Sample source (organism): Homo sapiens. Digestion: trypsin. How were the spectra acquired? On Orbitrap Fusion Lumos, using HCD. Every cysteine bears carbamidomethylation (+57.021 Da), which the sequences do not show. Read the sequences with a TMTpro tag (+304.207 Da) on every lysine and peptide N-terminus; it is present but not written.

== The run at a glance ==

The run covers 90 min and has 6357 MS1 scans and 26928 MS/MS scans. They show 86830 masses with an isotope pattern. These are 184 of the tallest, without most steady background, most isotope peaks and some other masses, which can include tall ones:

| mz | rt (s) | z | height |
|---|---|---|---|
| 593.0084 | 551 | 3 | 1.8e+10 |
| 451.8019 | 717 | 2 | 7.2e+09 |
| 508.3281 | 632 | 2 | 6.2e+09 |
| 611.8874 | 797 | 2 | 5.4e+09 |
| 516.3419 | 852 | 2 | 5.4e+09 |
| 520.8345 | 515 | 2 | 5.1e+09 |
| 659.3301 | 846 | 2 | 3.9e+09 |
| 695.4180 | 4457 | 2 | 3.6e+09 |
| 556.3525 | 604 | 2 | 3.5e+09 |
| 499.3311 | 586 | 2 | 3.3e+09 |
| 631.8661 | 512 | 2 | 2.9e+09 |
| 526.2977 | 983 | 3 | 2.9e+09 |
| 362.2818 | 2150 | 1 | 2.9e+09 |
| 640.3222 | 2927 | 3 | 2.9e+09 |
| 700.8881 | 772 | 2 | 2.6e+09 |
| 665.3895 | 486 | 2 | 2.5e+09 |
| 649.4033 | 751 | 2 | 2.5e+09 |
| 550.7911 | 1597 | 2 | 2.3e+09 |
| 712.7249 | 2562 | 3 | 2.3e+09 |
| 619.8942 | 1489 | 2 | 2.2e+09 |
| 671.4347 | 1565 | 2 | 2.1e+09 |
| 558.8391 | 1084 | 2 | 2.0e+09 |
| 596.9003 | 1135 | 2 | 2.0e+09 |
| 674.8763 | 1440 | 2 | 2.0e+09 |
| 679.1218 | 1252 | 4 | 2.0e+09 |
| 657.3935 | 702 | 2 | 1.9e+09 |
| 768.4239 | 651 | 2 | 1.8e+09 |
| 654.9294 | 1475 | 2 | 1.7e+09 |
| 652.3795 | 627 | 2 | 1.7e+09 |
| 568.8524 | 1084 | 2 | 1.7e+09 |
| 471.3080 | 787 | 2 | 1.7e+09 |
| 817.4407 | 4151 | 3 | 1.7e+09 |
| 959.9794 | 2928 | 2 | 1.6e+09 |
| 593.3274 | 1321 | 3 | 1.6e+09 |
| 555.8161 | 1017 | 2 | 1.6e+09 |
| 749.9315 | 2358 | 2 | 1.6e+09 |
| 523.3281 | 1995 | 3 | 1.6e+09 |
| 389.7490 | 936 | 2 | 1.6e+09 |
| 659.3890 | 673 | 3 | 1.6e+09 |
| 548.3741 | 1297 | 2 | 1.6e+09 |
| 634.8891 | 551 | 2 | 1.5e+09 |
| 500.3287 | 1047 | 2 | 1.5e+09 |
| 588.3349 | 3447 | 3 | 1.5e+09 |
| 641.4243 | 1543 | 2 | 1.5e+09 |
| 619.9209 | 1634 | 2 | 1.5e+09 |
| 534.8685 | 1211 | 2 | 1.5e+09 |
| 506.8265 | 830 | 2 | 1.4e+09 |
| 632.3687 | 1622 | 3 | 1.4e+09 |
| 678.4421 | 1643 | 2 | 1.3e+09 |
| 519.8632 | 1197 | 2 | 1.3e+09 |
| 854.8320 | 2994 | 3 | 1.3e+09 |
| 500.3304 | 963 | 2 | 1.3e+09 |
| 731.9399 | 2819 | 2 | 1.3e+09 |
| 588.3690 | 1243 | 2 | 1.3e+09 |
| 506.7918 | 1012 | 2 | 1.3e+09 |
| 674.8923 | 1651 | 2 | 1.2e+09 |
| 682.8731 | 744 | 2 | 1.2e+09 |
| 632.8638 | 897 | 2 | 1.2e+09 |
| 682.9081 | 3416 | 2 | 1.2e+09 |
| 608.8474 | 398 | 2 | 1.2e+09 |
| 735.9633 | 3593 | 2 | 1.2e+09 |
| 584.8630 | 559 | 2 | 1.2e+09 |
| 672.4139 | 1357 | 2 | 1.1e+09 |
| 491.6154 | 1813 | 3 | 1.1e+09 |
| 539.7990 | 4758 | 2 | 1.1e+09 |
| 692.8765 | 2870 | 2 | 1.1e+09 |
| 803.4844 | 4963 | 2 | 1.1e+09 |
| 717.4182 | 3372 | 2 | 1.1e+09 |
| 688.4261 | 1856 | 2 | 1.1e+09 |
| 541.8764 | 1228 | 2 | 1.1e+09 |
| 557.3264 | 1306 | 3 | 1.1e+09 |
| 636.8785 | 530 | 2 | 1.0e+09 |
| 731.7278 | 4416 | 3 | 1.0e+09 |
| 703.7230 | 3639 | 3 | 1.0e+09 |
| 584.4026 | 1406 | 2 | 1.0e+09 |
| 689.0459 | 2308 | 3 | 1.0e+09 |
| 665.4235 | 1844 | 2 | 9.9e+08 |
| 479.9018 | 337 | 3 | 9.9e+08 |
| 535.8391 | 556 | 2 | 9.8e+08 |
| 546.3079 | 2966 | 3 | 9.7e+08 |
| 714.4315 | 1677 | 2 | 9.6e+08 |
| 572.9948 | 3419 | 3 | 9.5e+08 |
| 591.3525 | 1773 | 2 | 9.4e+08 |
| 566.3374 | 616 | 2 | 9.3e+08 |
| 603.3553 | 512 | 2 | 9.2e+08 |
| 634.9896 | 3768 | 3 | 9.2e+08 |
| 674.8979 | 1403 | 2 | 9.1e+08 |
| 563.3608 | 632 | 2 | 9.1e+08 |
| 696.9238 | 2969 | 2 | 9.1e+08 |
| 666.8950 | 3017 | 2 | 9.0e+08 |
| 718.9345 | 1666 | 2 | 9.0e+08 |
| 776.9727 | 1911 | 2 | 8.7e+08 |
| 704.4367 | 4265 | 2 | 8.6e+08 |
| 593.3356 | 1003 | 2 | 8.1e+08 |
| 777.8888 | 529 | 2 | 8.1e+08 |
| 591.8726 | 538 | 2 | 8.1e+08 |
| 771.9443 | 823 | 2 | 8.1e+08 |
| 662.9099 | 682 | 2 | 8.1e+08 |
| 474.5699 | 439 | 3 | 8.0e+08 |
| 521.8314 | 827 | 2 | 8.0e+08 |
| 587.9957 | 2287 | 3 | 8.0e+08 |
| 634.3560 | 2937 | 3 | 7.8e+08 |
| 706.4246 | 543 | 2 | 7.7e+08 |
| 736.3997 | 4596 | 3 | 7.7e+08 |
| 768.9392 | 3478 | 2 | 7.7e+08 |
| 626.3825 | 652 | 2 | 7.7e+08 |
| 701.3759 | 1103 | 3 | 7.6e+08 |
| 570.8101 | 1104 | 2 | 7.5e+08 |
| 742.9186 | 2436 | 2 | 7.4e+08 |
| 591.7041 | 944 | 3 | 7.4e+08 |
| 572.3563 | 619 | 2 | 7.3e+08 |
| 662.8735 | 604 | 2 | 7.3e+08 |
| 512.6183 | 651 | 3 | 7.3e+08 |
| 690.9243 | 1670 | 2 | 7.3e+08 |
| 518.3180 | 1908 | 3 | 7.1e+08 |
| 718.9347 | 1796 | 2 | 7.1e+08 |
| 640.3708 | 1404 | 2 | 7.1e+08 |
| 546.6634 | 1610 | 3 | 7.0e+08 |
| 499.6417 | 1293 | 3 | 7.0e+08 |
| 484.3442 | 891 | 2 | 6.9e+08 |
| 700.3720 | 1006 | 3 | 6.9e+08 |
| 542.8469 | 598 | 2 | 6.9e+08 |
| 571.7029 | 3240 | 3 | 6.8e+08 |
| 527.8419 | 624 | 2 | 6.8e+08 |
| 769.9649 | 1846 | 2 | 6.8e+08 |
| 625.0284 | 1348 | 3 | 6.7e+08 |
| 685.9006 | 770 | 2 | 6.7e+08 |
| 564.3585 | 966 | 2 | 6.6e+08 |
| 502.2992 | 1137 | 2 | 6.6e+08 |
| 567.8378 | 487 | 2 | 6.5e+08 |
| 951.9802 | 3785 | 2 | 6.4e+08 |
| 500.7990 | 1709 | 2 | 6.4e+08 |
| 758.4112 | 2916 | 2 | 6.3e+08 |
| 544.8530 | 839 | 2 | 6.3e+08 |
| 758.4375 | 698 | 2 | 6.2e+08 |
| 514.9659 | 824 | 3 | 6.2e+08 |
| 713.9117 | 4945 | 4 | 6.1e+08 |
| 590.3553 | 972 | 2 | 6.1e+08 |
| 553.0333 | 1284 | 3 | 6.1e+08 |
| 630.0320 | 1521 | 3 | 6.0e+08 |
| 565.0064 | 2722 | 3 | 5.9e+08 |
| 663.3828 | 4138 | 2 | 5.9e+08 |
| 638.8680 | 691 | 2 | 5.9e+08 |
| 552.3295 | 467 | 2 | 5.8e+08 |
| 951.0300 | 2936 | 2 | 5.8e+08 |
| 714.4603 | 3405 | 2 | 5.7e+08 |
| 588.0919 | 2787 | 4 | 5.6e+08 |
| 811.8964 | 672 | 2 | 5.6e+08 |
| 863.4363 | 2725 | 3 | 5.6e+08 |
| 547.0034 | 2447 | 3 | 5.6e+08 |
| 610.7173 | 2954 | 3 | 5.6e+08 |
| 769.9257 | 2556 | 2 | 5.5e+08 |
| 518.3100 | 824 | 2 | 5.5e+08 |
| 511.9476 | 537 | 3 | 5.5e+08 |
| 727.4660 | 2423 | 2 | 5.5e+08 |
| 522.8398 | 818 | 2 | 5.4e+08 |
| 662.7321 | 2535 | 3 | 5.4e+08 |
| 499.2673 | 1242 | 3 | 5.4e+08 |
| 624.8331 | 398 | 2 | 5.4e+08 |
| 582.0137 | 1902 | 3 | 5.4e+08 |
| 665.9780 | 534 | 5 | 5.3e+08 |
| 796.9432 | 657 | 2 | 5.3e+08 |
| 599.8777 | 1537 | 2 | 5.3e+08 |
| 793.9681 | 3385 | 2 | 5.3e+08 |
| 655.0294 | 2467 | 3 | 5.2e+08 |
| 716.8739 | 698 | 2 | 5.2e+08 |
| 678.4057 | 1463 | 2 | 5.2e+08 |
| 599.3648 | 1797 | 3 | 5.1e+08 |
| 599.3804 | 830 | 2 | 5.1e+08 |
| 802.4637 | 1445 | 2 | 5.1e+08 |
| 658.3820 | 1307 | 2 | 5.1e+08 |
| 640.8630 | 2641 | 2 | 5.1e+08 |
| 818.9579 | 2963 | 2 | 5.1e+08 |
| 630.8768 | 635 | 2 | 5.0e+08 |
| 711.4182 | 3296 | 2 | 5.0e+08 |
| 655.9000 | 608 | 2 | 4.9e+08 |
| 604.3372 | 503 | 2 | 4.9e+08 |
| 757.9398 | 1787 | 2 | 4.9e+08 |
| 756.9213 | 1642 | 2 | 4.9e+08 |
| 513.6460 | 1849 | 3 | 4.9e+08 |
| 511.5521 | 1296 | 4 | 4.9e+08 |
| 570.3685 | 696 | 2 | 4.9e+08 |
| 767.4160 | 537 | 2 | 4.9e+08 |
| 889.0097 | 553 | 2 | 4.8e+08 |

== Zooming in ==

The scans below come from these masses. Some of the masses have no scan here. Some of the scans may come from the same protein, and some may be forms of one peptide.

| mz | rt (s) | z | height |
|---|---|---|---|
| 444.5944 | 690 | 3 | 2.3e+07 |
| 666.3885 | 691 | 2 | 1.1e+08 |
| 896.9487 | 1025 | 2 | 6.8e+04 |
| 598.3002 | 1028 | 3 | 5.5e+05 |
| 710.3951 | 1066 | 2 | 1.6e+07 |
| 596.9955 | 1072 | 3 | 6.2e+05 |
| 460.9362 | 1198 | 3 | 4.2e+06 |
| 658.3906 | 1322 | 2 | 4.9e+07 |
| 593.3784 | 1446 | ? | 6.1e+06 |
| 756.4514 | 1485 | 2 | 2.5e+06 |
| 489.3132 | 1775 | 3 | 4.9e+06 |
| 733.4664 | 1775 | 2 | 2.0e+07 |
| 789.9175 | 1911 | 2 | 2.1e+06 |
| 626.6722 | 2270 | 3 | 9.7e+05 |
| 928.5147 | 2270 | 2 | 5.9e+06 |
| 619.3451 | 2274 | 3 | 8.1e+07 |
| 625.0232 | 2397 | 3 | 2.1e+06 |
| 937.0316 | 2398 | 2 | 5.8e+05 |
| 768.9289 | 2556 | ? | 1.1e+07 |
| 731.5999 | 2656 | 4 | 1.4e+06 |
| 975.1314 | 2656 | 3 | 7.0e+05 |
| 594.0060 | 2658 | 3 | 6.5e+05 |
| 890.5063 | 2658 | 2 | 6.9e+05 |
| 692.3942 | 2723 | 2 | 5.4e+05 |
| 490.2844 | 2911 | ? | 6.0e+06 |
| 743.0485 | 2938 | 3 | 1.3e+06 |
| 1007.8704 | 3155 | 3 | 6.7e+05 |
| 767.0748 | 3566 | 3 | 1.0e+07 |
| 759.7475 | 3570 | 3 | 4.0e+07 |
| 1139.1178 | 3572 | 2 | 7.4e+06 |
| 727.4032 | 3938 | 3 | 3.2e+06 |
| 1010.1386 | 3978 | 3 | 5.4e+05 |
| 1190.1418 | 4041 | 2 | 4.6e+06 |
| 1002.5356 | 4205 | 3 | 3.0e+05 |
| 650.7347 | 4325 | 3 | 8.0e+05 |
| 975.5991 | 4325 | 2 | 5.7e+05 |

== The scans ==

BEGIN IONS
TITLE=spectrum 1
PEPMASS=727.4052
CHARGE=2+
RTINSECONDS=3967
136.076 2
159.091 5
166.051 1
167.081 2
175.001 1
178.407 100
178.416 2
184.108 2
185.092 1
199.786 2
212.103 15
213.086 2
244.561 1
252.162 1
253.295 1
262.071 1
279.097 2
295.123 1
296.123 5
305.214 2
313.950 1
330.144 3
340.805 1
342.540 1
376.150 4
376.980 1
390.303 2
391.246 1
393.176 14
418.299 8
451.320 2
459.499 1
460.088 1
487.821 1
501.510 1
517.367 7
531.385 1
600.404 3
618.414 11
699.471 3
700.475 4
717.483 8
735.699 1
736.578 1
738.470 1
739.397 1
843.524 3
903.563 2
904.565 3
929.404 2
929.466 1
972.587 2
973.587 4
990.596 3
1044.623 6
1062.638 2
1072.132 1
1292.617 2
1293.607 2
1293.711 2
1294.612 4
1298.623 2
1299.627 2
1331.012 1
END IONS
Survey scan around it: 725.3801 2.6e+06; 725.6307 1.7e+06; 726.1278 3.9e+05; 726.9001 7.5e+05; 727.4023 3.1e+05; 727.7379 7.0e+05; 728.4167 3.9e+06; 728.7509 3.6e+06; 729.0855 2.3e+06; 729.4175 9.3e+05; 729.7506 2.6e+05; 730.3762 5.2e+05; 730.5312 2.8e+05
Assignment: LVTVWSAPNY - secure, 99%
From: Serine/threonine-protein phosphatase 6 catalytic subunit (PPP6C, O00743)
Peak assignments: 393.176 = y3, 618.414 = b3, 717.483 = b4, 418.299 = b1, 517.367 = b2, 159.091 = immonium W, 296.123 = y2, 376.150 = y3-17, 699.471 = b4-18, 990.596 = b6, 600.404 = b3-18, 305.214 = cleaved tag, 972.587 = b6-18, 903.563 = b5, 390.303 = a1, 279.097 = y2-17, 136.076 = immonium Y

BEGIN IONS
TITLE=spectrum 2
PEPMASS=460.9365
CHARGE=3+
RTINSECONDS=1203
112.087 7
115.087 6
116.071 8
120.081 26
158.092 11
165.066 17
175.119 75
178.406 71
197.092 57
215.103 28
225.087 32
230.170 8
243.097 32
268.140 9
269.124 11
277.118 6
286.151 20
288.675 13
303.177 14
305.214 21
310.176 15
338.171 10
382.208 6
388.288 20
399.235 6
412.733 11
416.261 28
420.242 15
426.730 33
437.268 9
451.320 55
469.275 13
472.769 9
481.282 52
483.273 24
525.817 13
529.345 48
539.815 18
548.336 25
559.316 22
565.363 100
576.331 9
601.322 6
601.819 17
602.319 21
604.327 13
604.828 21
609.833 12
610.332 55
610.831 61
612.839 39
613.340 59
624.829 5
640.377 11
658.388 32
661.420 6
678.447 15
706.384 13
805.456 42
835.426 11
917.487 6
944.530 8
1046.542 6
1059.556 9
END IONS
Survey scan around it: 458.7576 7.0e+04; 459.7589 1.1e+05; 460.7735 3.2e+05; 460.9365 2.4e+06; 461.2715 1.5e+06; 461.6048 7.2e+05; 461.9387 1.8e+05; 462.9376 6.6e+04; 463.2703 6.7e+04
Assignment: DRFELLQR - secure, 99%
From: Mitogen-activated protein kinase kinase kinase kinase 2 (MAP4K2, Q12851)
Peak assignments: 175.119 = y1, 481.282 = y7^2, 529.345 = y4, 805.456 = y6, 426.730 = b4^2, 658.388 = y5, 416.261 = y3, 120.081 = immonium F, 483.273 = b5^2, 559.316 = b2-17, 305.214 = cleaved tag, 286.151 = y2-17, 539.815 = b6^2, 420.242 = b1, 303.177 = y2, 706.384 = b3-17, 288.675 = b2^2, 158.092 = y1-17, 835.426 = b4-17, 640.377 = y5-18, 472.769 = y7-17^2, 944.530 = y7-17, 112.087 = immonium R-17, 399.235 = y3-17

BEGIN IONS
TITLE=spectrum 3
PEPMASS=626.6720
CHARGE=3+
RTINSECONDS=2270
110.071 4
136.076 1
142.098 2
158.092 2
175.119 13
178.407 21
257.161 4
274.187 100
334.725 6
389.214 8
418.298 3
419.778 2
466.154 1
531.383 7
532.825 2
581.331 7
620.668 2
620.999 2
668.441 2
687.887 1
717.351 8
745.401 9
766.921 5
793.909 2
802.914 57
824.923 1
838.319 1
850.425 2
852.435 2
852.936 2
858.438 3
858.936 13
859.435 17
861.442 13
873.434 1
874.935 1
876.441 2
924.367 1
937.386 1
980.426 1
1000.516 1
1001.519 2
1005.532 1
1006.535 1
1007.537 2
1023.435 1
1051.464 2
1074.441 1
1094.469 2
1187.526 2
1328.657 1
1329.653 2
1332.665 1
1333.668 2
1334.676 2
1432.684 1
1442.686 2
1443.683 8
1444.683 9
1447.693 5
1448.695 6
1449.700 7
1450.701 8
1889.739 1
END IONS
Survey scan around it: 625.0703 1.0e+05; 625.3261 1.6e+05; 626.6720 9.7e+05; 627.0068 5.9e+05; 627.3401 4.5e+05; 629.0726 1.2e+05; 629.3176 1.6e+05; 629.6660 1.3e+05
Assignment: LLHVAVSDVNDDVR with a sodium ion in place of a proton (+21.982 Da); the site is not settled - probable, 90%
From: 26S proteasome non-ATPase regulatory subunit 1 (PSMD1, Q99460)
Peak assignments: 274.187 = y2, 802.914 = b12^2, 175.119 = y1, 1444.683 = y13-17 iso1, 745.401 = b11^2, 717.351 = y6, 1443.683 = y13-17, 389.214 = y3, 581.331 = b8^2, 531.383 = b2, 334.725 = b3^2, 110.071 = immonium H, 257.161 = y2-17, 418.298 = b1, 668.441 = b3, 1094.469 = y10-17, 620.999 = precursor-17^3, 158.092 = y1-17, 419.778 = b5^2, 793.909 = b12-18^2, 620.668 = precursor-18^3, 924.367 = y8-17, 466.154 = int. D(na)VND, 687.887 = b10^2, 1023.435 = y9-17

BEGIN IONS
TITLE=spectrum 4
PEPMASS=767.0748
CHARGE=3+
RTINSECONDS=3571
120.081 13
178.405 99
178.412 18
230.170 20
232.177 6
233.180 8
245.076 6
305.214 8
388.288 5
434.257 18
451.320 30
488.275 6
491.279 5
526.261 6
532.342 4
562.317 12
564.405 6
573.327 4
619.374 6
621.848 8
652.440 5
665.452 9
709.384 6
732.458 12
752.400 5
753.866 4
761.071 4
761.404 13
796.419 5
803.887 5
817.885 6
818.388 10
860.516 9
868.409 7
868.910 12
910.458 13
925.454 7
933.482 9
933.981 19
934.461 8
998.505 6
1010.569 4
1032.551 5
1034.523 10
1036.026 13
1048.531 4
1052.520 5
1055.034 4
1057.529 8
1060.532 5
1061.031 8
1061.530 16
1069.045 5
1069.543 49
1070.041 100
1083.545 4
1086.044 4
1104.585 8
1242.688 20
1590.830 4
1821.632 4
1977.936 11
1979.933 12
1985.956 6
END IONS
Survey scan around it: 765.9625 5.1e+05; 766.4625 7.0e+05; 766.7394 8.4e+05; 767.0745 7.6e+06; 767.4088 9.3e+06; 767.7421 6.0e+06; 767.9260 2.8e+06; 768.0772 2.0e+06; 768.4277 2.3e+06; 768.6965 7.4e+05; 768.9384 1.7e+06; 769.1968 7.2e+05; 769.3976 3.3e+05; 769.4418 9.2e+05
Assignment: EGAFSNFPISEETIK + a sodium ion in place of a proton (+21.982 Da) (site open) - probable, 90%
From: Nucleolar RNA helicase 2 (DDX21, Q9NR30) (or a close relative)
Peak assignments: 451.320 = y1, 1242.688 = y8, 933.981 = y14^2 iso1, 434.257 = b1, 761.404 = precursor-17^3, 910.458 = b6, 120.081 = immonium F, 562.317 = b3, 665.452 = y3, 933.482 = y14^2, 1057.529 = b7, 305.214 = cleaved tag, 621.848 = y8^2, 564.405 = y2, 709.384 = b4, 796.419 = b5, 491.279 = b2, 752.400 = y10^2, 1032.551 = y6, 573.327 = y7^2, 1590.830 = y11, 761.071 = precursor-18^3

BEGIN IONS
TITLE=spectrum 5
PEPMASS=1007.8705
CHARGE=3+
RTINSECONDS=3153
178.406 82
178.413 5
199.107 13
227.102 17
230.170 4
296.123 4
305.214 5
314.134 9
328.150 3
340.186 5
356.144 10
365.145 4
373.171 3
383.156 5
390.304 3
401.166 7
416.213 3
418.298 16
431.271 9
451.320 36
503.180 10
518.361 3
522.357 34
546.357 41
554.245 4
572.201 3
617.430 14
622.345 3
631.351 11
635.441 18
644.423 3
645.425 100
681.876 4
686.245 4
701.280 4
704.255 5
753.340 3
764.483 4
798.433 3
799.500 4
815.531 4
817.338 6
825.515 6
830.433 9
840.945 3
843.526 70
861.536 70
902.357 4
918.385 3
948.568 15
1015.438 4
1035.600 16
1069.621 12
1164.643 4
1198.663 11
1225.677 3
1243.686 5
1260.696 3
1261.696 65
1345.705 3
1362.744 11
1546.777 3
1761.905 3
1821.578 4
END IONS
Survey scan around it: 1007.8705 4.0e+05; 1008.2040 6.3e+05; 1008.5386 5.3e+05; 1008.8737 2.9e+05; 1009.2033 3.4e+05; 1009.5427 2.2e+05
Assignment: LQVPTPEEM(ox)SNLTPESSPELAK - secure, 99%
From: Serine/threonine-protein kinase BRSK2 (BRSK2, Q8IWQ3)
Peak assignments: 645.425 = b3, 843.526 = b5, 861.536 = y5, 1261.696 = y9, 546.357 = b2, 451.320 = y1, 522.357 = y2, 635.441 = y3, 227.102 = int. PE, 418.298 = b1, 1035.600 = y7, 948.568 = y6, 617.430 = a3, 199.107 = int. PT, 1069.621 = b7, 1198.663 = b8, 631.351 = y9^2, 1362.744 = y10, 503.180 = int. PEEM(ox), 356.144 = int. PEE, 830.433 = y13-17^2, 431.271 = y5^2, 314.134 = int. PES, 401.166 = int. PESS, 825.515 = b5-18, 1243.686 = y9-18, 340.186 = int. PEL, 704.255 = int. PEEM(ox)SN, 305.214 = cleaved tag, 815.531 = a5, 764.483 = y4, 296.123 = int. PES-18, 701.280 = int. PTPEEM(ox), 681.876 = y10^2, 1164.643 = y8, 554.245 = int. PTPEE, 518.361 = a2, 1546.777 = b11, 622.345 = y9-18^2, 390.304 = a1, 1345.705 = b9, 416.213 = int. SNLT, 328.150 = int. TPE

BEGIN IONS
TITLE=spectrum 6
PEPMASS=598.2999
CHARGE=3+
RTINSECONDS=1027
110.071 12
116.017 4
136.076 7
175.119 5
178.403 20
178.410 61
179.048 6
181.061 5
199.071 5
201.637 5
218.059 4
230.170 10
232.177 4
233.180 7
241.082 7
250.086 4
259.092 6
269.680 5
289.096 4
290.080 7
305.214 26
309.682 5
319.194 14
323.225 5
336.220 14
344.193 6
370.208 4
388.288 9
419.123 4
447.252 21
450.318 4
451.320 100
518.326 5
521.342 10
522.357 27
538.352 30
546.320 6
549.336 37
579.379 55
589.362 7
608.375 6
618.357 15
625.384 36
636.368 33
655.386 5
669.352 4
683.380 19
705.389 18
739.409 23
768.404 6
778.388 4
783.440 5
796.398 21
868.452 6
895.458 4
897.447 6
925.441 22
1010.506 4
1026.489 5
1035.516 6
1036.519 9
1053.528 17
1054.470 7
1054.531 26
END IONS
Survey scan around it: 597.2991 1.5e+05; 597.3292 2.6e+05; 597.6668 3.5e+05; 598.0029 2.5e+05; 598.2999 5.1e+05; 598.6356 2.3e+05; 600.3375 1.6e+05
Assignment: PFSCEECGAK - secure, 99%
From: Zinc finger and BTB domain-containing protein 40 (ZBTB40, Q9NUA8)
Peak assignments: 451.320 = y1, 579.379 = y3, 549.336 = b2, 636.368 = b3, 522.357 = y2, 305.214 = cleaved tag, 739.409 = y4, 925.441 = b5, 796.398 = b4, 618.357 = b3-18, 521.342 = a2, 241.082 = int. EE-18, 290.080 = int. CE, 897.447 = a5, 768.404 = a4, 259.092 = int. EE, 608.375 = a3, 868.452 = y5, 419.123 = int. CEE, 778.388 = b4-18, 289.096 = int. CGA, 370.208 = y4^2, 218.059 = int. CG

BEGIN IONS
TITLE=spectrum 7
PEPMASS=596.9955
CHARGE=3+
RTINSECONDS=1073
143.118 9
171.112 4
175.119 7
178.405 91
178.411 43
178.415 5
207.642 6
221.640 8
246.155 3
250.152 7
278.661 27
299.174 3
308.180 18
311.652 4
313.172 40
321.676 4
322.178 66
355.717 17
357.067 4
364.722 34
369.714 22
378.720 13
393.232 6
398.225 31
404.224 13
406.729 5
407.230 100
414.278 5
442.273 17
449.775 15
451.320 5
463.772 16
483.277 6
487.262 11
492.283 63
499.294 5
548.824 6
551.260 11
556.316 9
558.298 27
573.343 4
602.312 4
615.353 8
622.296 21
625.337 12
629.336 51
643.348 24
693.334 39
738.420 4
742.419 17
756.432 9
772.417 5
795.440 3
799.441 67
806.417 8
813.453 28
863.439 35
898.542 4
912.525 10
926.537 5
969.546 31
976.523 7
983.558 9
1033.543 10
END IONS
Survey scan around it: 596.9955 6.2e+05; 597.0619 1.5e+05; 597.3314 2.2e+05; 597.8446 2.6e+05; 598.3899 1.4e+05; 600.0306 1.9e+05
Assignment: HGGSLGLGLAAM(ox)GTAR - secure, 99%
From: 26S proteasome non-ATPase regulatory subunit 1 (PSMD1, Q99460)
Peak assignments: 407.230 = b6^2, 799.441 = y9-64, 322.178 = b4^2, 492.283 = b8^2, 629.336 = y7-64, 313.172 = b4-18^2, 693.334 = y7, 863.439 = y9, 969.546 = y11-64, 398.225 = b6-18^2, 813.453 = b6, 278.661 = b3^2, 558.298 = y6-64, 643.348 = b4, 369.714 = b5-18^2, 622.296 = y6, 742.419 = y8-64, 442.273 = b1, 463.772 = b7^2, 404.224 = y4, 378.720 = b5^2, 625.337 = b4-18, 487.262 = y5-64, 551.260 = y5, 1033.543 = y11, 912.525 = y10-64, 756.432 = b5, 556.316 = b3, 983.558 = b8, 143.118 = int. LG-28, 806.417 = y8, 221.640 = b1^2, 615.353 = a4, 250.152 = b2^2, 976.523 = y10, 175.119 = y1, 483.277 = b8-18^2, 548.824 = b9^2, 414.278 = a1, 926.537 = b7, 499.294 = b2, 772.417 = b14^2, 171.112 = int. LG, 898.542 = a7, 738.420 = b5-18, 311.652 = y6^2, 246.155 = y2, 795.440 = b6-18

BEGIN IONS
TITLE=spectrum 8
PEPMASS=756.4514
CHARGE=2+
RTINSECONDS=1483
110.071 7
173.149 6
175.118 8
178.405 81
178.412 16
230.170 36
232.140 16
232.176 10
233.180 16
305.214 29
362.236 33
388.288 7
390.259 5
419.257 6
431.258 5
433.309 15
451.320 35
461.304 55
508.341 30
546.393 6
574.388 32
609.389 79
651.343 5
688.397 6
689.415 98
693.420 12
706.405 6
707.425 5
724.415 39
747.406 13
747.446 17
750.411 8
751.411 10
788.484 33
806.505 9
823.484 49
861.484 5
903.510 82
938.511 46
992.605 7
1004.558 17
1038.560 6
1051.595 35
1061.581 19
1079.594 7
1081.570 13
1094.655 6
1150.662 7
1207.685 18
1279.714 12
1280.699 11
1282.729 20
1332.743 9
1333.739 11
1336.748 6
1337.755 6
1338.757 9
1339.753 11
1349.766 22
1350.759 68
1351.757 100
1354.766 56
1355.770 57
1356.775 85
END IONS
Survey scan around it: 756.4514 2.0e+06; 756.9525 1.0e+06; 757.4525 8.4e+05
Assignment: GVIDVDTGK - secure, 99%
From: Xaa-Pro dipeptidase (PEPD, P12955)
Peak assignments: 689.415 = b4, 903.510 = b6, 609.389 = y3, 461.304 = b2, 823.484 = y5, 938.511 = y6, 724.415 = y4, 1051.595 = y7, 451.320 = y1, 362.236 = b1, 788.484 = b5, 574.388 = b3, 508.341 = y2, 305.214 = cleaved tag, 1061.581 = b8, 1004.558 = b7, 747.446 = precursor-18^2, 433.309 = a2, 1150.662 = y8, 546.393 = a3, 706.405 = y4-18

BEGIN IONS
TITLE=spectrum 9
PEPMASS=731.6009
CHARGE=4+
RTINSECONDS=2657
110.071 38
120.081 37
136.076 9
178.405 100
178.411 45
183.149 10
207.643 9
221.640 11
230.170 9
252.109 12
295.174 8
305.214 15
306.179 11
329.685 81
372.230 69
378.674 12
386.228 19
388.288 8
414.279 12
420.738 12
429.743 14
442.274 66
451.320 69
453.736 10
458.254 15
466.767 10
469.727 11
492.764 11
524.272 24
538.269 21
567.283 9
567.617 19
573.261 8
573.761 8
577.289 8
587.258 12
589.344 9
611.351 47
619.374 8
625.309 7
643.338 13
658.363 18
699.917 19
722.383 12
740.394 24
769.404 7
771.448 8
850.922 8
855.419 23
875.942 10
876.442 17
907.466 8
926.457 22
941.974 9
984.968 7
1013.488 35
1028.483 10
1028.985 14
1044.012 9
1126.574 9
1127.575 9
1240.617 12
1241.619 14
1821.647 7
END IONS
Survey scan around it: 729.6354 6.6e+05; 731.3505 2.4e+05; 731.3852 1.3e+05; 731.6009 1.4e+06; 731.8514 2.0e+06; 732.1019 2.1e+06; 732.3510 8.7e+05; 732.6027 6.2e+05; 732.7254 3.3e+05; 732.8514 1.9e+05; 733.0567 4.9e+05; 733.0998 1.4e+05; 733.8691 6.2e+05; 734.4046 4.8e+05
Assignment: HFS(ph)ISGCPLYHNLSADECK - secure, 99%
From: Histone acetyltransferase KAT7 (KAT7, O95251)
Peak assignments: 329.685 = b3-98^2, 451.320 = y1, 442.274 = b1, 611.351 = y2, 110.071 = immonium H, 120.081 = immonium F, 740.394 = y3, 855.419 = y4, 926.457 = y5, 538.269 = b7-98^2, 386.228 = b4-98^2, 658.363 = b3-98, 876.442 = y12^2 iso1, 458.254 = b6-98^2, 305.214 = cleaved tag, 1241.619 = y8 iso1, 429.743 = b5-98^2, 643.338 = b9-98^2, 1240.617 = y8, 414.279 = a1, 587.258 = b7^2, 252.109 = int. HN, 378.674 = b3^2, 722.383 = y3-18, 221.640 = b1^2, 469.727 = b5-18^2, 306.179 = y2^2, 875.942 = y12^2, 1127.575 = y7 iso1, 1126.574 = y7, 136.076 = immonium Y, 589.344 = b2, 295.174 = b2^2, 771.448 = b4-98, 625.309 = int. PLYHN

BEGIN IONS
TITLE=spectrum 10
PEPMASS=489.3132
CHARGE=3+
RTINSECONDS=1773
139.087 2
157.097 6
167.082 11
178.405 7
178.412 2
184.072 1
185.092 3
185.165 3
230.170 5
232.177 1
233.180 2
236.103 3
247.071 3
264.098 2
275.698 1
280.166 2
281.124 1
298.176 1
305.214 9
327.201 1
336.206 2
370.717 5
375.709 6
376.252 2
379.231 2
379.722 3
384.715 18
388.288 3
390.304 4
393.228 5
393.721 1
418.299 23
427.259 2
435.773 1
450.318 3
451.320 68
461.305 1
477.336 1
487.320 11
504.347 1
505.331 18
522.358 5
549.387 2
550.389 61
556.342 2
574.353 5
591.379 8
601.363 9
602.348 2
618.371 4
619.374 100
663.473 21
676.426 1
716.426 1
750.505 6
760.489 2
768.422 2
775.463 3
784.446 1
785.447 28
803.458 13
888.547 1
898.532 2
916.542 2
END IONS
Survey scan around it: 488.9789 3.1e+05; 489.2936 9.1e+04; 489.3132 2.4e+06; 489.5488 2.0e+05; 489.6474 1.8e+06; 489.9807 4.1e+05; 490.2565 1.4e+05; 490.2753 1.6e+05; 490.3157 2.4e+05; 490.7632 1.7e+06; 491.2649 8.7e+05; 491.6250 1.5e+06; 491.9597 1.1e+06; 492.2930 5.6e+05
Assignment: LSNPSLVK - secure, 99%
From: Bromodomain adjacent to zinc finger domain protein 1A (BAZ1A, Q9NRL2)
Peak assignments: 619.374 = b3, 451.320 = y1, 550.389 = y2, 785.447 = b5-18, 418.299 = b1, 663.473 = y3, 505.331 = b2, 803.458 = b5, 167.082 = int. PS-18, 487.320 = b2-18, 305.214 = cleaved tag, 601.363 = b3-18, 591.379 = a3, 750.505 = y4, 157.097 = int. PS-28, 390.304 = a1, 185.092 = int. PS, 775.463 = a5, 280.166 = int. PSL-18, 916.542 = b6, 602.348 = b3-17, 898.532 = b6-18, 888.547 = a6, 716.426 = b4, 275.698 = y2^2, 298.176 = int. PSL, 477.336 = a2

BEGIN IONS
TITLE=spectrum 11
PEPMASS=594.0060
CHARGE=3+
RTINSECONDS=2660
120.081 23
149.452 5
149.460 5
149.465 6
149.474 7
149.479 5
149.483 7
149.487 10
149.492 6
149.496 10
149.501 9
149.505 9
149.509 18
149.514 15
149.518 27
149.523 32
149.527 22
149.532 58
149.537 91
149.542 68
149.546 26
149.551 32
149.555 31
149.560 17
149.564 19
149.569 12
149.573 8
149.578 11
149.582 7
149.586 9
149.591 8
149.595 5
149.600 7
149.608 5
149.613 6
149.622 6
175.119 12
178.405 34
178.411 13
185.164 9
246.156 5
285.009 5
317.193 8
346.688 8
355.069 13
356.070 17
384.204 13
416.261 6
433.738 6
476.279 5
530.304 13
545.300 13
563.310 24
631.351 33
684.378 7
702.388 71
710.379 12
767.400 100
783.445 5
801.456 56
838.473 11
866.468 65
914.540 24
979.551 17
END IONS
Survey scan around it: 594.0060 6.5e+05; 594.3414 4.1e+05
Assignment: NGSFGVLVATNVAAR - secure, 99%
From: Nucleolar RNA helicase 2 (DDX21, Q9NR30)
Peak assignments: 767.400 = b5, 702.388 = y7, 866.468 = b6, 801.456 = y8, 631.351 = y6, 563.310 = b3, 914.540 = y9, 120.081 = immonium F, 979.551 = b7, 545.300 = b3-18, 530.304 = y5, 710.379 = b4, 175.119 = y1, 838.473 = a6, 317.193 = y3, 684.378 = y7-18, 416.261 = y4, 246.156 = y2, 783.445 = y8-18, 476.279 = b2

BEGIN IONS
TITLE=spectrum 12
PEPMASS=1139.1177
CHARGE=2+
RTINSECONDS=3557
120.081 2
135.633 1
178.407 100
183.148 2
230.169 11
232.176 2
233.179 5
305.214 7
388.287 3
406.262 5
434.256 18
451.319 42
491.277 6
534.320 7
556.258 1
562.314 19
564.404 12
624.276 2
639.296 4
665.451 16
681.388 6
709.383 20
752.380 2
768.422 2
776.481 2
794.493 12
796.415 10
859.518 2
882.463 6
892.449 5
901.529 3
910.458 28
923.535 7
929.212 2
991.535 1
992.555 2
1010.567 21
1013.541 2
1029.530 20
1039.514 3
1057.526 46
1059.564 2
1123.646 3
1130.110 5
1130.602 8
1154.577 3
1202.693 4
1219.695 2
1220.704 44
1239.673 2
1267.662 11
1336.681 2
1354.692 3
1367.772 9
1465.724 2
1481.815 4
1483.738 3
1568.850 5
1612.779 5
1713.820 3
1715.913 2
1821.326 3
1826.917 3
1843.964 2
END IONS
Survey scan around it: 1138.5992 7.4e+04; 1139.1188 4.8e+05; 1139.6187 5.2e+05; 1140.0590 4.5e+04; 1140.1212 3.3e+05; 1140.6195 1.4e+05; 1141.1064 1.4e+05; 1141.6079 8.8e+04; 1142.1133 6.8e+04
Against scan 4, this peptide measures about 21.98 Da lighter. Recurring here: that scan's b3, b4, b5, b6, b7, y1, y2 and y3. Shifted by that mass: that scan's y6 to 1010.567, y8 to 1220.704, y11 to 1568.850.
Assignment: EGAFSNFPISEETIK - secure, 99%
From: Nucleolar RNA helicase 2 (DDX21, Q9NR30) (or a close relative)
Peak assignments: 1057.526 = b7, 1220.704 = y8, 451.319 = y1, 910.458 = b6, 1010.567 = y6, 709.383 = b4, 1029.530 = a7, 562.314 = b3, 434.256 = b1, 665.451 = y3, 564.404 = y2, 794.493 = y4, 1267.662 = b9, 796.415 = b5, 1367.772 = y9, 1130.602 = precursor-17^2, 534.320 = a3, 923.535 = y5, 305.214 = cleaved tag, 491.277 = b2, 882.463 = a6, 681.388 = a4, 1568.850 = y11, 1130.110 = precursor-18^2, 406.262 = a1, 1612.779 = b12, 892.449 = b6-18, 1202.693 = y8-18, 1481.815 = y10, 1354.692 = b10, 1483.738 = b11, 1713.820 = b13, 1154.577 = b8, 1039.514 = b7-18, 1826.917 = b14, 1123.646 = y7, 768.422 = a5, 992.555 = y6-18, 1843.964 = y14, 1715.913 = y12, 776.481 = y4-18, 1239.673 = a9, 1465.724 = b11-18, 120.081 = immonium F, 1336.681 = b10-18, 556.258 = int. PISEE

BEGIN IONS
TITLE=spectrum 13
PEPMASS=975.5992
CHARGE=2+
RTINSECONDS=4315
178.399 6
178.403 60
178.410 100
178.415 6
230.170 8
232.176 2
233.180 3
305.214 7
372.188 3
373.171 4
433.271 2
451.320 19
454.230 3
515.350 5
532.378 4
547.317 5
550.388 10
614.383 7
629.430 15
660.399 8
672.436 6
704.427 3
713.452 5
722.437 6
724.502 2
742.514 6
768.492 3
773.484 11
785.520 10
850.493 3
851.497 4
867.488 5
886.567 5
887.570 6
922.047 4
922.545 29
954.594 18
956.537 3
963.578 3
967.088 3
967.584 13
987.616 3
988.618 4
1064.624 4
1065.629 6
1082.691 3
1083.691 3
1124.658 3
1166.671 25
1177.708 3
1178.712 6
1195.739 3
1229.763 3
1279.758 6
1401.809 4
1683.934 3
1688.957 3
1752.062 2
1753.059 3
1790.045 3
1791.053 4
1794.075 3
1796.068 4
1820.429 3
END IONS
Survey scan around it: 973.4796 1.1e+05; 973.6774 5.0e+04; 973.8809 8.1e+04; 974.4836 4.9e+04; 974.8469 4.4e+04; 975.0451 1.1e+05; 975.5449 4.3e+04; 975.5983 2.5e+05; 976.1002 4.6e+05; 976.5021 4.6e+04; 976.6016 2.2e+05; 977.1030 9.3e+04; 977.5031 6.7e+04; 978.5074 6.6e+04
Assignment: GANLLLTLQGDVK - secure, 99%
From: Mitogen-activated protein kinase kinase kinase kinase 2 (MAP4K2, Q12851)
Peak assignments: 451.320 = y1, 773.484 = b5, 550.388 = y2, 660.399 = b4, 305.214 = cleaved tag, 722.437 = y4, 886.567 = b6, 547.317 = b3, 1064.624 = y7, 532.378 = y2-18, 850.493 = y5, 963.578 = y6, 704.427 = y4-18, 1177.708 = y8, 967.088 = precursor-17^2, 1083.691 = b8-18 iso1, 1082.691 = b8-18, 987.616 = b7, 433.271 = b2

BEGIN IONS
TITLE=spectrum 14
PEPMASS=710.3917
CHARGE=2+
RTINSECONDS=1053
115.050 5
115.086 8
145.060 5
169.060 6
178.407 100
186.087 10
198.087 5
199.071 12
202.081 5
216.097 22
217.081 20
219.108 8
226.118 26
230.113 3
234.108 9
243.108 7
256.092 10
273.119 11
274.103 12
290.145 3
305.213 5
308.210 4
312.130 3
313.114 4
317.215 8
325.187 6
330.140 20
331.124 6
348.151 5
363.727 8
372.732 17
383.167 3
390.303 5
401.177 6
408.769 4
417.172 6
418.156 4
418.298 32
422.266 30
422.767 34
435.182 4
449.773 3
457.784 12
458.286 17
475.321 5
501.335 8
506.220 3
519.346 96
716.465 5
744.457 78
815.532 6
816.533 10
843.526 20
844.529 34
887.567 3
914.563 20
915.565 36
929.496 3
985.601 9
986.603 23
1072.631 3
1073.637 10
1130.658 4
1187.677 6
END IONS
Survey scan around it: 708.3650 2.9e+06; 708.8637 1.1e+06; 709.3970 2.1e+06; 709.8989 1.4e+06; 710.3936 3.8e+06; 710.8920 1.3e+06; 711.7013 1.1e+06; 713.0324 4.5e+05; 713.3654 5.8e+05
Assignment: LTPQVAASGGQS - secure, 99%
From: Serine/threonine-protein phosphatase 2A 56 kDa regulatory subunit beta isoform (PPP2R5B, Q15173)
Peak assignments: 519.346 = b2, 744.457 = b4, 418.298 = b1, 226.118 = int. PQ, 216.097 = y2-18, 914.563 = b6, 217.081 = y2-17, 330.140 = y4-18, 843.526 = b5, 274.103 = y3-17, 273.119 = y3-18, 186.087 = int. GQ, 234.108 = y2, 985.601 = b7, 501.335 = b2-18, 243.108 = int. GGQ, 331.124 = y4-17, 325.187 = int. PQV, 417.172 = y5-18, 815.532 = a5, 390.303 = a1, 202.081 = int. SGG, 716.465 = a4, 348.151 = y4, 115.050 = int. GG, 305.213 = cleaved tag, 145.060 = int. SG, 435.182 = y5, 418.156 = y5-17, 506.220 = y6, 230.113 = int. AAS, 1072.631 = b8

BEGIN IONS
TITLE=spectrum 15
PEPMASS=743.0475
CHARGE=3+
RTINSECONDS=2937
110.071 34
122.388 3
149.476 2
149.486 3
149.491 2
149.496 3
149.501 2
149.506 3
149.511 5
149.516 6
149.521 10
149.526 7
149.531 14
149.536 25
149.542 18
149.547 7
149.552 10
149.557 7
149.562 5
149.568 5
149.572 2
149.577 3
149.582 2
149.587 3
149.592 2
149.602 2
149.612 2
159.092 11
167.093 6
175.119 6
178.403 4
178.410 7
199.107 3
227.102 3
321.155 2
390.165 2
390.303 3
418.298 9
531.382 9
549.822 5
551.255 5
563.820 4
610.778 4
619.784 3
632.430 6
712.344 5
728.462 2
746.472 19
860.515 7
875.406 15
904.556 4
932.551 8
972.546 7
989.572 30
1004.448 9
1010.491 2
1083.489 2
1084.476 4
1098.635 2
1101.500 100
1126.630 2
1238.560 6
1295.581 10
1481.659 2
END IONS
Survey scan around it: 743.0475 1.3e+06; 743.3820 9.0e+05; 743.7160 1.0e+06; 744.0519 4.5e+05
Assignment: ILTNWGHPEYTCIYR - secure, 99%
From: SUN domain-containing protein 2 (SUN2, Q9UH99)
Peak assignments: 1101.500 = y8, 110.071 = immonium H, 989.572 = b6, 746.472 = b4, 875.406 = y6, 159.092 = immonium W, 1295.581 = y10, 1004.448 = y7, 418.298 = b1, 531.382 = b2, 932.551 = b5, 972.546 = b6-17, 632.430 = b3, 1238.560 = y9, 175.119 = y1, 712.344 = y5, 551.255 = y8^2, 904.556 = a5, 563.820 = b7^2, 1084.476 = y8-17, 610.778 = y9-18^2, 390.303 = a1, 227.102 = int. PE, 619.784 = y9^2, 199.107 = int. PE-28, 1126.630 = b7, 390.165 = int. PEY, 1481.659 = y11, 1098.635 = a7, 728.462 = b4-18, 321.155 = y2-17, 1083.489 = y8-18

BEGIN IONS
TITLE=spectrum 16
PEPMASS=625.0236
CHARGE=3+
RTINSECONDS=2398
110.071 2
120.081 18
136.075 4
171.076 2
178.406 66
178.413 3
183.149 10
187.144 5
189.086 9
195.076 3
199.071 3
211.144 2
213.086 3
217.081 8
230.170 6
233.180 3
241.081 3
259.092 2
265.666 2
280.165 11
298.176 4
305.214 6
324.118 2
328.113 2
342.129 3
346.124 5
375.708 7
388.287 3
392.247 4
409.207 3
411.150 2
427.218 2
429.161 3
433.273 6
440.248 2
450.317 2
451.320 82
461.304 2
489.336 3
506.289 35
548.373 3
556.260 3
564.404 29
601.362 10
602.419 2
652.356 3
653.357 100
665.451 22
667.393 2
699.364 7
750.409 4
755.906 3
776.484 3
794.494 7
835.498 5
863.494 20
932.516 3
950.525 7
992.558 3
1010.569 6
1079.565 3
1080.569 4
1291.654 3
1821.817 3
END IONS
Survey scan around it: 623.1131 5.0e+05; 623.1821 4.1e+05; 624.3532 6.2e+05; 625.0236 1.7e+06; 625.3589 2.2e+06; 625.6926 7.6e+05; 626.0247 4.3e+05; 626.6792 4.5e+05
Compared with scan 12, the neutral mass is about 404.17 Da lighter. The peaks in common include that scan's y1, y2, y3, y4 and y6. Moved by the same mass: that scan's b5 to 392.247 (b1 here), b6 to 506.289 (b2 here), b7 to 653.357 (b3 here), b8 to 750.409 (b4 here), b9 to 863.494 (b5 here).
Assignment: SNFPISEETIK - secure, 99%
From: Nucleolar RNA helicase 2 (DDX21, Q9NR30) (or a close relative)
Peak assignments: 653.357 = b3, 451.320 = y1, 506.289 = b2, 564.404 = y2, 665.451 = y3, 863.494 = b5, 120.081 = immonium F, 280.165 = int. PIS-18, 183.149 = int. PI-28, 189.086 = int. SE-28, 217.081 = int. SE, 950.525 = b6, 794.494 = y4, 305.214 = cleaved tag, 1010.569 = y6, 835.498 = a5, 346.124 = int. SEE, 750.409 = b4, 298.176 = int. PIS, 392.247 = b1, 1080.569 = b7 iso1, 1079.565 = b7, 932.516 = b6-18, 1291.654 = b9-18, 199.071 = int. SE-18, 241.081 = int. EE-18, 556.260 = int. PISEE, 776.484 = y4-18, 992.558 = y6-18, 328.113 = int. SEE-18, 211.144 = int. PI, 427.218 = int. PISE, 259.092 = int. EE

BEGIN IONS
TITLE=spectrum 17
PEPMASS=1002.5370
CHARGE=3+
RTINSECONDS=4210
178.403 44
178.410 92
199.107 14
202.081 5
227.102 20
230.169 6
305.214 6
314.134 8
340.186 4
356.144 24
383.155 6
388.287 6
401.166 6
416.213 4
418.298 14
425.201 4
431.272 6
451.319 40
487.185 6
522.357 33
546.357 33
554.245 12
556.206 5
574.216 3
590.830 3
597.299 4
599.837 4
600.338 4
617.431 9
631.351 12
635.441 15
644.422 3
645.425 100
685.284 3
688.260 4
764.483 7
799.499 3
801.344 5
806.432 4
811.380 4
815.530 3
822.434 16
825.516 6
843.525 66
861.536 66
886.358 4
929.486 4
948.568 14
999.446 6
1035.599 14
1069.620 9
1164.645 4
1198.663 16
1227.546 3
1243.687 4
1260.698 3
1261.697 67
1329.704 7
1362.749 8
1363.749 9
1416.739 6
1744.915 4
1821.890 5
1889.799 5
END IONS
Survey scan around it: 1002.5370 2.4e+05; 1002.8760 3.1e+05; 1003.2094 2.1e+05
Relative to scan 5, this peptide measures about 16.00 Da lighter. Recurring here: that scan's y5, y5^2, y6, y7, y8, y9, y9^2 and y10. Moved by the same mass: that scan's b9 to 1329.704.
Assignment: LQVPTPEEMSNLTPESSPELAK - secure, 99%
From: Serine/threonine-protein kinase BRSK2 (BRSK2, Q8IWQ3)
Peak assignments: 645.425 = b3, 1261.697 = y9, 843.525 = b5, 861.536 = y5, 451.319 = y1, 546.357 = b2, 522.357 = y2, 356.144 = int. PEE, 227.102 = int. PE, 1198.663 = b8, 635.441 = y3, 1035.599 = y7, 948.568 = y6, 199.107 = int. PT, 418.298 = b1, 631.351 = y9^2, 554.245 = int. PTPEE, 617.431 = a3, 1363.749 = y10 iso1, 1069.620 = b7, 1362.749 = y10, 314.134 = int. PES, 1329.704 = b9, 764.483 = y4, 1416.739 = b10, 401.166 = int. PESS, 825.516 = b5-18, 431.272 = y5^2, 487.185 = int. PEEM, 305.214 = cleaved tag, 202.081 = int. SN, 416.213 = int. SNLT, 1164.645 = y8, 425.201 = int. PTPE, 1243.687 = y9-18, 1744.915 = b13, 688.260 = int. PEEMSN, 340.186 = int. PEL, 574.216 = int. PEEMS, 685.284 = int. PTPEEM, 815.530 = a5

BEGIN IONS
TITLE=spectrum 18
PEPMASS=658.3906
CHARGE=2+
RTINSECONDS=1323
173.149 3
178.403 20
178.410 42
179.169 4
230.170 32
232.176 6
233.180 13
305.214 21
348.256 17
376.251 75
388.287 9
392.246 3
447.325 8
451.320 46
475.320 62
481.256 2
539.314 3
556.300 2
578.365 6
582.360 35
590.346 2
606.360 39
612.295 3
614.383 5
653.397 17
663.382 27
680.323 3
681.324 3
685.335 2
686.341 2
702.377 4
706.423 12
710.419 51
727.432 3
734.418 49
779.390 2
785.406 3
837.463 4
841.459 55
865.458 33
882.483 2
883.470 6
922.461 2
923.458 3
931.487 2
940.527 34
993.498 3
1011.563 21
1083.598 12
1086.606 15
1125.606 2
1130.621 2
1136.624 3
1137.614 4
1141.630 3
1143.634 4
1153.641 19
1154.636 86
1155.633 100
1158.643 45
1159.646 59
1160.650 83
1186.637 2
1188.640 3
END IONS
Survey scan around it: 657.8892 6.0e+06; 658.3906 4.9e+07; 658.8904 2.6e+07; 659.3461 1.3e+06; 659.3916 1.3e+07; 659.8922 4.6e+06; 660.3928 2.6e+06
Assignment: AVMGAMK - secure, 99%
From: Xaa-Pro dipeptidase (PEPD, P12955)
Peak assignments: 376.251 = b1, 475.320 = b2, 841.459 = y5, 710.419 = y4, 734.418 = b5, 451.320 = y1, 606.360 = b3, 582.360 = y2, 940.527 = y6, 865.458 = b6, 663.382 = b4, 305.214 = cleaved tag, 348.256 = a1, 653.397 = y3, 706.423 = a5, 447.325 = a2, 578.365 = a3, 837.463 = a6

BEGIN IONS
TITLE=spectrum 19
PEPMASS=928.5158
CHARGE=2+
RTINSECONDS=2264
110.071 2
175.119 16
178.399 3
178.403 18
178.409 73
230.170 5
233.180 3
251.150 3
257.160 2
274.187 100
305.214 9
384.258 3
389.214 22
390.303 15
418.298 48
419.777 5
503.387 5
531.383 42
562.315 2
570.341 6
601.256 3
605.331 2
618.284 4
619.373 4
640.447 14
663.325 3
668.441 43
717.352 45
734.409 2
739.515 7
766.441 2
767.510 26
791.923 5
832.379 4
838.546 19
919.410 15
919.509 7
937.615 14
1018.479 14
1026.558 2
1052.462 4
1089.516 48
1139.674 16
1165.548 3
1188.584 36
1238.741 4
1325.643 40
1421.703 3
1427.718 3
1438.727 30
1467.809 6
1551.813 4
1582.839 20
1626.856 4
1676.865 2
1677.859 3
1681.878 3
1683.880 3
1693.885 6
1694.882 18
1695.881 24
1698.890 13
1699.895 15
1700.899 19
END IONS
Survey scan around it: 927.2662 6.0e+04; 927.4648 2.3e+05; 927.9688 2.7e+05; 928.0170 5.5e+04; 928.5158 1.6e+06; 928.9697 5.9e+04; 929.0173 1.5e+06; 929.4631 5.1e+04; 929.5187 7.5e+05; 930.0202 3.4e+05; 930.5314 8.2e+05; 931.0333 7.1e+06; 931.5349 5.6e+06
Against scan 3, this peptide measures about 21.98 Da lighter. The peaks in common include scan 3's b1, b2, b3, y1, y2, y3 and y6. Shifted by that mass, divided by the ion's charge: scan 3's b8^2 to 570.341, b11^2 to 734.409, b12^2 to 791.923.
Assignment: LLHVAVSDVNDDVR - secure, 99%
From: 26S proteasome non-ATPase regulatory subunit 1 (PSMD1, Q99460)
Peak assignments: 274.187 = y2, 418.298 = b1, 1089.516 = y10, 717.352 = y6, 668.441 = b3, 531.383 = b2, 1325.643 = y12, 1188.584 = y11, 1438.727 = y13, 767.510 = b4, 389.214 = y3, 1582.839 = b12, 838.546 = b5, 1139.674 = b8, 175.119 = y1, 390.303 = a1, 919.410 = y8, 640.447 = a3, 937.615 = b6, 1018.479 = y9, 305.214 = cleaved tag, 919.509 = precursor-18^2, 739.515 = a4, 570.341 = b8^2, 1467.809 = b11, 791.923 = b12^2, 503.387 = a2, 832.379 = y7, 618.284 = y5, 1238.741 = b9, 1421.703 = y13-17, 251.150 = int. LH, 601.256 = y5-17, 663.325 = y12^2, 257.160 = y2-17, 110.071 = immonium H, 734.409 = b11^2

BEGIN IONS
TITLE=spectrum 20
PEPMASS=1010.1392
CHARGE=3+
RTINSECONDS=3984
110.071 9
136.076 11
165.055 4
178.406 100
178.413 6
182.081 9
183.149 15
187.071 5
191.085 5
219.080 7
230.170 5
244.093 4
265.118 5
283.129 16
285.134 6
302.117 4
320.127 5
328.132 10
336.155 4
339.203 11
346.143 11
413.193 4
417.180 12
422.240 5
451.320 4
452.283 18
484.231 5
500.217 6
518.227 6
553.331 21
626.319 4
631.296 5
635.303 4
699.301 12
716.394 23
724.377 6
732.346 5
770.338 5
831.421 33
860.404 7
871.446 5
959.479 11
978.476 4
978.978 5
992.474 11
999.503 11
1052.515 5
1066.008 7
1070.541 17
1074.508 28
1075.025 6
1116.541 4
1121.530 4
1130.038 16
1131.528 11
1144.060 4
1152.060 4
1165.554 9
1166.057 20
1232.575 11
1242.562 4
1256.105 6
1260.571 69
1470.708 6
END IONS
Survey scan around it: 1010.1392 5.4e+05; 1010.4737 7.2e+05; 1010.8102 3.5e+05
Assignment: FTYDQDGEPIQTFHFQAPTM(ox)ATY - probable, 95%
From: SUN domain-containing protein 2 (SUN2, Q9UH99)
Peak assignments: 1260.571 = b8, 831.421 = b4, 1074.508 = b6, 716.394 = b3, 553.331 = b2, 1166.057 = b17^2 iso1, 452.283 = b1, 1130.038 = b16^2, 283.129 = y2, 417.180 = int. APTM(ox), 699.301 = y6, 1131.528 = b7, 346.143 = int. PTM(ox), 959.479 = b5, 339.203 = int. PIQ, 992.474 = b14^2, 136.076 = immonium Y, 1232.575 = a8, 328.132 = int. PTM(ox)-18, 1165.554 = b17^2, 182.081 = y1, 110.071 = immonium H, 1066.008 = b15^2, 219.080 = int. M(ox)A, 1470.708 = b10, 518.227 = int. PTM(ox)AT, 285.134 = int. FH, 724.377 = int. PIQTFH, 320.127 = int. TM(ox)A, 770.338 = y7, 187.071 = int. GE, 265.118 = y2-18, 191.085 = int. M(ox)A-28, 484.231 = int. HFQA, 244.093 = int. DQ, 635.303 = y6-64, 1242.562 = b8-18, 336.155 = y3-18, 413.193 = int. HFQ, 1121.530 = b16-17^2, 302.117 = int. TM(ox)A-18

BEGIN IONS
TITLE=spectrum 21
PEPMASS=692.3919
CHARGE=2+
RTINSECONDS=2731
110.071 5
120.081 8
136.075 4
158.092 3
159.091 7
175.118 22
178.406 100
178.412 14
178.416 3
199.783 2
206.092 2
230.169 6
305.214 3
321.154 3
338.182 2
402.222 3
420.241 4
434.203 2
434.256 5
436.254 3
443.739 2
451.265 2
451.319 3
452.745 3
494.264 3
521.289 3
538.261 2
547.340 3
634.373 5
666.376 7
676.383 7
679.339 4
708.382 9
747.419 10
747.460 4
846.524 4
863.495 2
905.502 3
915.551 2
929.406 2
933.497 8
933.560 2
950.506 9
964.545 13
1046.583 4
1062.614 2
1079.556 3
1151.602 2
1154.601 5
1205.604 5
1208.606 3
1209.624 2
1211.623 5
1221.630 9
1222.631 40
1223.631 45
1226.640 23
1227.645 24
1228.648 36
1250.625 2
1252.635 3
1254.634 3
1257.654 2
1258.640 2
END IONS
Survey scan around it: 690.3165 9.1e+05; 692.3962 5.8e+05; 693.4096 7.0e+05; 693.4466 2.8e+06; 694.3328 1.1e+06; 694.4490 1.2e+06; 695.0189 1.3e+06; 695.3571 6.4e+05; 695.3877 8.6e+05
Assignment: DTILVSFER - probable, 90%
From: Mitogen-activated protein kinase kinase kinase kinase 2 (MAP4K2, Q12851)
Peak assignments: 175.118 = y1, 964.545 = y8, 120.081 = immonium F, 634.373 = b3, 747.460 = b4, 420.241 = b1, 846.524 = b5, 521.289 = b2, 305.214 = cleaved tag, 158.092 = y1-17, 915.551 = b6-18, 933.560 = b6, 863.495 = y7, 434.203 = y3-17, 538.261 = y4, 1062.614 = b7-18
Looks chimeric with: EIEAWIYR (2+), giving 338.182 = y2, 451.265 = y3, 547.340 = b2, 676.383 = b3, 708.382 = y5, 747.419 = b4, 933.497 = b5, 950.506 = y7, 1046.583 = b6

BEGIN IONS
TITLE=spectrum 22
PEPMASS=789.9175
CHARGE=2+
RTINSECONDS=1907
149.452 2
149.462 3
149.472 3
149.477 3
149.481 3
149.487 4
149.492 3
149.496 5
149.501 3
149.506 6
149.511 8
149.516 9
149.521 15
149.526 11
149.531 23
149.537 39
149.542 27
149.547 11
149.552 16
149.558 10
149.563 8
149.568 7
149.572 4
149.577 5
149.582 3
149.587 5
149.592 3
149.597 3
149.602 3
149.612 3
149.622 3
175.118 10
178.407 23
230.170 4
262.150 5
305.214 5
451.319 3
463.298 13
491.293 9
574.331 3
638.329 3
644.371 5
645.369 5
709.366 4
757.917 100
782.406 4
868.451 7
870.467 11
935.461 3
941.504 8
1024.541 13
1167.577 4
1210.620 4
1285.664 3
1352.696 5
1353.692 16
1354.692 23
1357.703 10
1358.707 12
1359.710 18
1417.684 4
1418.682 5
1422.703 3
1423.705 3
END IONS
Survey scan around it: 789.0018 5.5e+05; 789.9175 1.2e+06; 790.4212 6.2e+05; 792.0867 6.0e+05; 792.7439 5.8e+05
Assignment: WM(ox)APEVAAVER - favoured, 65%
From: Mitogen-activated protein kinase kinase kinase kinase 2 (MAP4K2, Q12851) (or a close relative), if the peptide is right
Peak assignments: 757.917 = precursor-64^2, 1024.541 = y10-64, 463.298 = a1, 870.467 = y8, 175.118 = y1, 491.293 = b1, 941.504 = y9, 645.369 = b3-64, 644.371 = y6, 305.214 = cleaved tag, 709.366 = b3, 574.331 = b2-64, 638.329 = b2, 935.461 = b5

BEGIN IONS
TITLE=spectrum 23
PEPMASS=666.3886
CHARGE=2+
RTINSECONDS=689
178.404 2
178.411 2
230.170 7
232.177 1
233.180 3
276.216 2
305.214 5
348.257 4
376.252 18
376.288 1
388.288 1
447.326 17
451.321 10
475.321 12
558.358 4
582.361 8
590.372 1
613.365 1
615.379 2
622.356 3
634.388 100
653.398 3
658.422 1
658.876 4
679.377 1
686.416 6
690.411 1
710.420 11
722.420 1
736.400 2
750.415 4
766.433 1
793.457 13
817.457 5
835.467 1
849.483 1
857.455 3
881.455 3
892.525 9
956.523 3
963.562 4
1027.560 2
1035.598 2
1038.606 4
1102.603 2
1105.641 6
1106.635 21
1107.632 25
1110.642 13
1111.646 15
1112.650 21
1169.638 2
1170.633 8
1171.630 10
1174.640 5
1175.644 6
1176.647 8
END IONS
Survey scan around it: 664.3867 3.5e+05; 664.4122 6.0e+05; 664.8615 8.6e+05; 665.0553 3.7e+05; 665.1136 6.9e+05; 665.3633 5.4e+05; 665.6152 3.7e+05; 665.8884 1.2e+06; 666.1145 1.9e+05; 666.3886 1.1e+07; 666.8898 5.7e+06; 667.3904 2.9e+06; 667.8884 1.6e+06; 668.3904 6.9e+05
Relative to scan 18, this peptide measures about 16.00 Da heavier. Recurring here: scan 18's b1, b2, y1, y2, y3 and y4. Moved by the same mass: scan 18's b3 to 622.356, b4 to 679.377, b5 to 750.415, b6 to 881.455, y5 to 857.455.
Assignment: AVM(ox)GAMK - secure, 99%
From: Xaa-Pro dipeptidase (PEPD, P12955)
Peak assignments: 634.388 = precursor-64^2, 376.252 = b1, 447.326 = a2, 793.457 = y5-64, 475.321 = b2, 710.420 = y4, 451.321 = y1, 892.525 = y6-64, 582.361 = y2, 686.416 = b5-64, 817.457 = b6-64, 305.214 = cleaved tag, 558.358 = b3-64, 348.257 = a1, 750.415 = b5, 857.455 = y5, 881.455 = b6, 956.523 = y6, 653.398 = y3, 622.356 = b3, 615.379 = b4-64, 679.377 = b4, 722.420 = a5

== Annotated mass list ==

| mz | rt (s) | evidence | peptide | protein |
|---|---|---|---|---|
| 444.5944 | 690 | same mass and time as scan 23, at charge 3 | AVM(ox)GAMK | PEPD |
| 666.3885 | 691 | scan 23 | AVM(ox)GAMK | PEPD |
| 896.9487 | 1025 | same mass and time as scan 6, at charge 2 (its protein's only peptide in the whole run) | PFSCEECGAK | ZBTB40 (rests on one peptide) |
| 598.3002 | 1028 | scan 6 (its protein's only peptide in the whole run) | PFSCEECGAK | ZBTB40 (rests on one peptide) |
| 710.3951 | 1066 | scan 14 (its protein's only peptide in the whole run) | LTPQVAASGGQS | PPP2R5B (rests on one peptide) |
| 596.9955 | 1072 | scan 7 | HGGSLGLGLAAM(ox)GTAR | PSMD1 |
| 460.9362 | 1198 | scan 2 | DRFELLQR | MAP4K2 |
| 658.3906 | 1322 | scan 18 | AVMGAMK | PEPD |
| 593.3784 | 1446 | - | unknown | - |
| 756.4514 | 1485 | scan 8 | GVIDVDTGK | PEPD |
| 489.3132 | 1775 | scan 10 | LSNPSLVK | BAZ1A |
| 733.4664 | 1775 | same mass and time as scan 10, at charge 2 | LSNPSLVK | BAZ1A |
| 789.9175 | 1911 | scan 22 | WM(ox)APEVAAVER (uncertain) | MAP4K2 (or a close relative), if the peptide is right |
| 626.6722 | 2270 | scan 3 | LLHVAVSDVNDDVR and a sodium ion in place of a proton (+21.982 Da), position not fixed by the fragments | PSMD1 |
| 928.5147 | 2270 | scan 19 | LLHVAVSDVNDDVR | PSMD1 |
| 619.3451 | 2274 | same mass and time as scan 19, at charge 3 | LLHVAVSDVNDDVR | PSMD1 |
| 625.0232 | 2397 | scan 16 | SNFPISEETIK | DDX21 (or a close relative) |
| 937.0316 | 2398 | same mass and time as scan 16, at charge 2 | SNFPISEETIK | DDX21 (or a close relative) |
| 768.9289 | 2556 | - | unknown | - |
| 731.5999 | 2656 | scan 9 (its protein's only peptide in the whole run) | HFS(ph)ISGCPLYHNLSADECK | KAT7 (rests on one peptide) |
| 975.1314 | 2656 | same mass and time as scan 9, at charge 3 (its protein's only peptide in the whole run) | HFS(ph)ISGCPLYHNLSADECK | KAT7 (rests on one peptide) |
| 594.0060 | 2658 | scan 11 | NGSFGVLVATNVAAR | DDX21 |
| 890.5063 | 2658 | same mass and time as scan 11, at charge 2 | NGSFGVLVATNVAAR | DDX21 |
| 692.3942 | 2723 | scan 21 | DTILVSFER | MAP4K2 |
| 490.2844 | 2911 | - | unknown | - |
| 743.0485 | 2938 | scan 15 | ILTNWGHPEYTCIYR | SUN2 |
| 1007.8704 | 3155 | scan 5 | LQVPTPEEM(ox)SNLTPESSPELAK | BRSK2 |
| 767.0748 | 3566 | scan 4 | EGAFSNFPISEETIK, carrying a sodium ion in place of a proton (+21.982 Da) at an undetermined site | DDX21 (or a close relative) |
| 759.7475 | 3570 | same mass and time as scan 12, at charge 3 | EGAFSNFPISEETIK | DDX21 (or a close relative) |
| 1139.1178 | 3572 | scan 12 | EGAFSNFPISEETIK | DDX21 (or a close relative) |
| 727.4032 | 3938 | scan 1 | LVTVWSAPNY | PPP6C |
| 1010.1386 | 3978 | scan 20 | FTYDQDGEPIQTFHFQAPTM(ox)ATY | SUN2 |
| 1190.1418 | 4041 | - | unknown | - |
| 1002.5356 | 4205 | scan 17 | LQVPTPEEMSNLTPESSPELAK | BRSK2 |
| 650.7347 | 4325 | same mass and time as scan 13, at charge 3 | GANLLLTLQGDVK | MAP4K2 |
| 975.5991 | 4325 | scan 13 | GANLLLTLQGDVK | MAP4K2 |

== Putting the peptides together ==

- Scans 2, 13 and 21: 3 peptides of Mitogen-activated protein kinase kinase kinase kinase 2 (MAP4K2, Q12851). These scans cover residues 14-21, 139-151 and 713-721 of its 820 residues. Scan 22 may belong here too.
- Scans 3, 7 and 19: 2 peptides of 26S proteasome non-ATPase regulatory subunit 1 (PSMD1, Q99460). These scans cover residues 475-490 and 602-615 of its 953 residues.
- Scans 4, 11, 12 and 16: 3 peptides of Nucleolar RNA helicase 2 (DDX21, Q9NR30). These scans cover residues 185-199 and 485-499 of its 783 residues. 2 of the peptides could also come from a close relative.
- Scans 8, 18 and 23: 2 peptides of Xaa-Pro dipeptidase (PEPD, P12955). These scans cover residues 84-92 and 315-321 of its 493 residues.
- Scans 15 and 20: 2 peptides of SUN domain-containing protein 2 (SUN2, Q9UH99). These scans cover residues 665-687 and 694-708 of its 717 residues.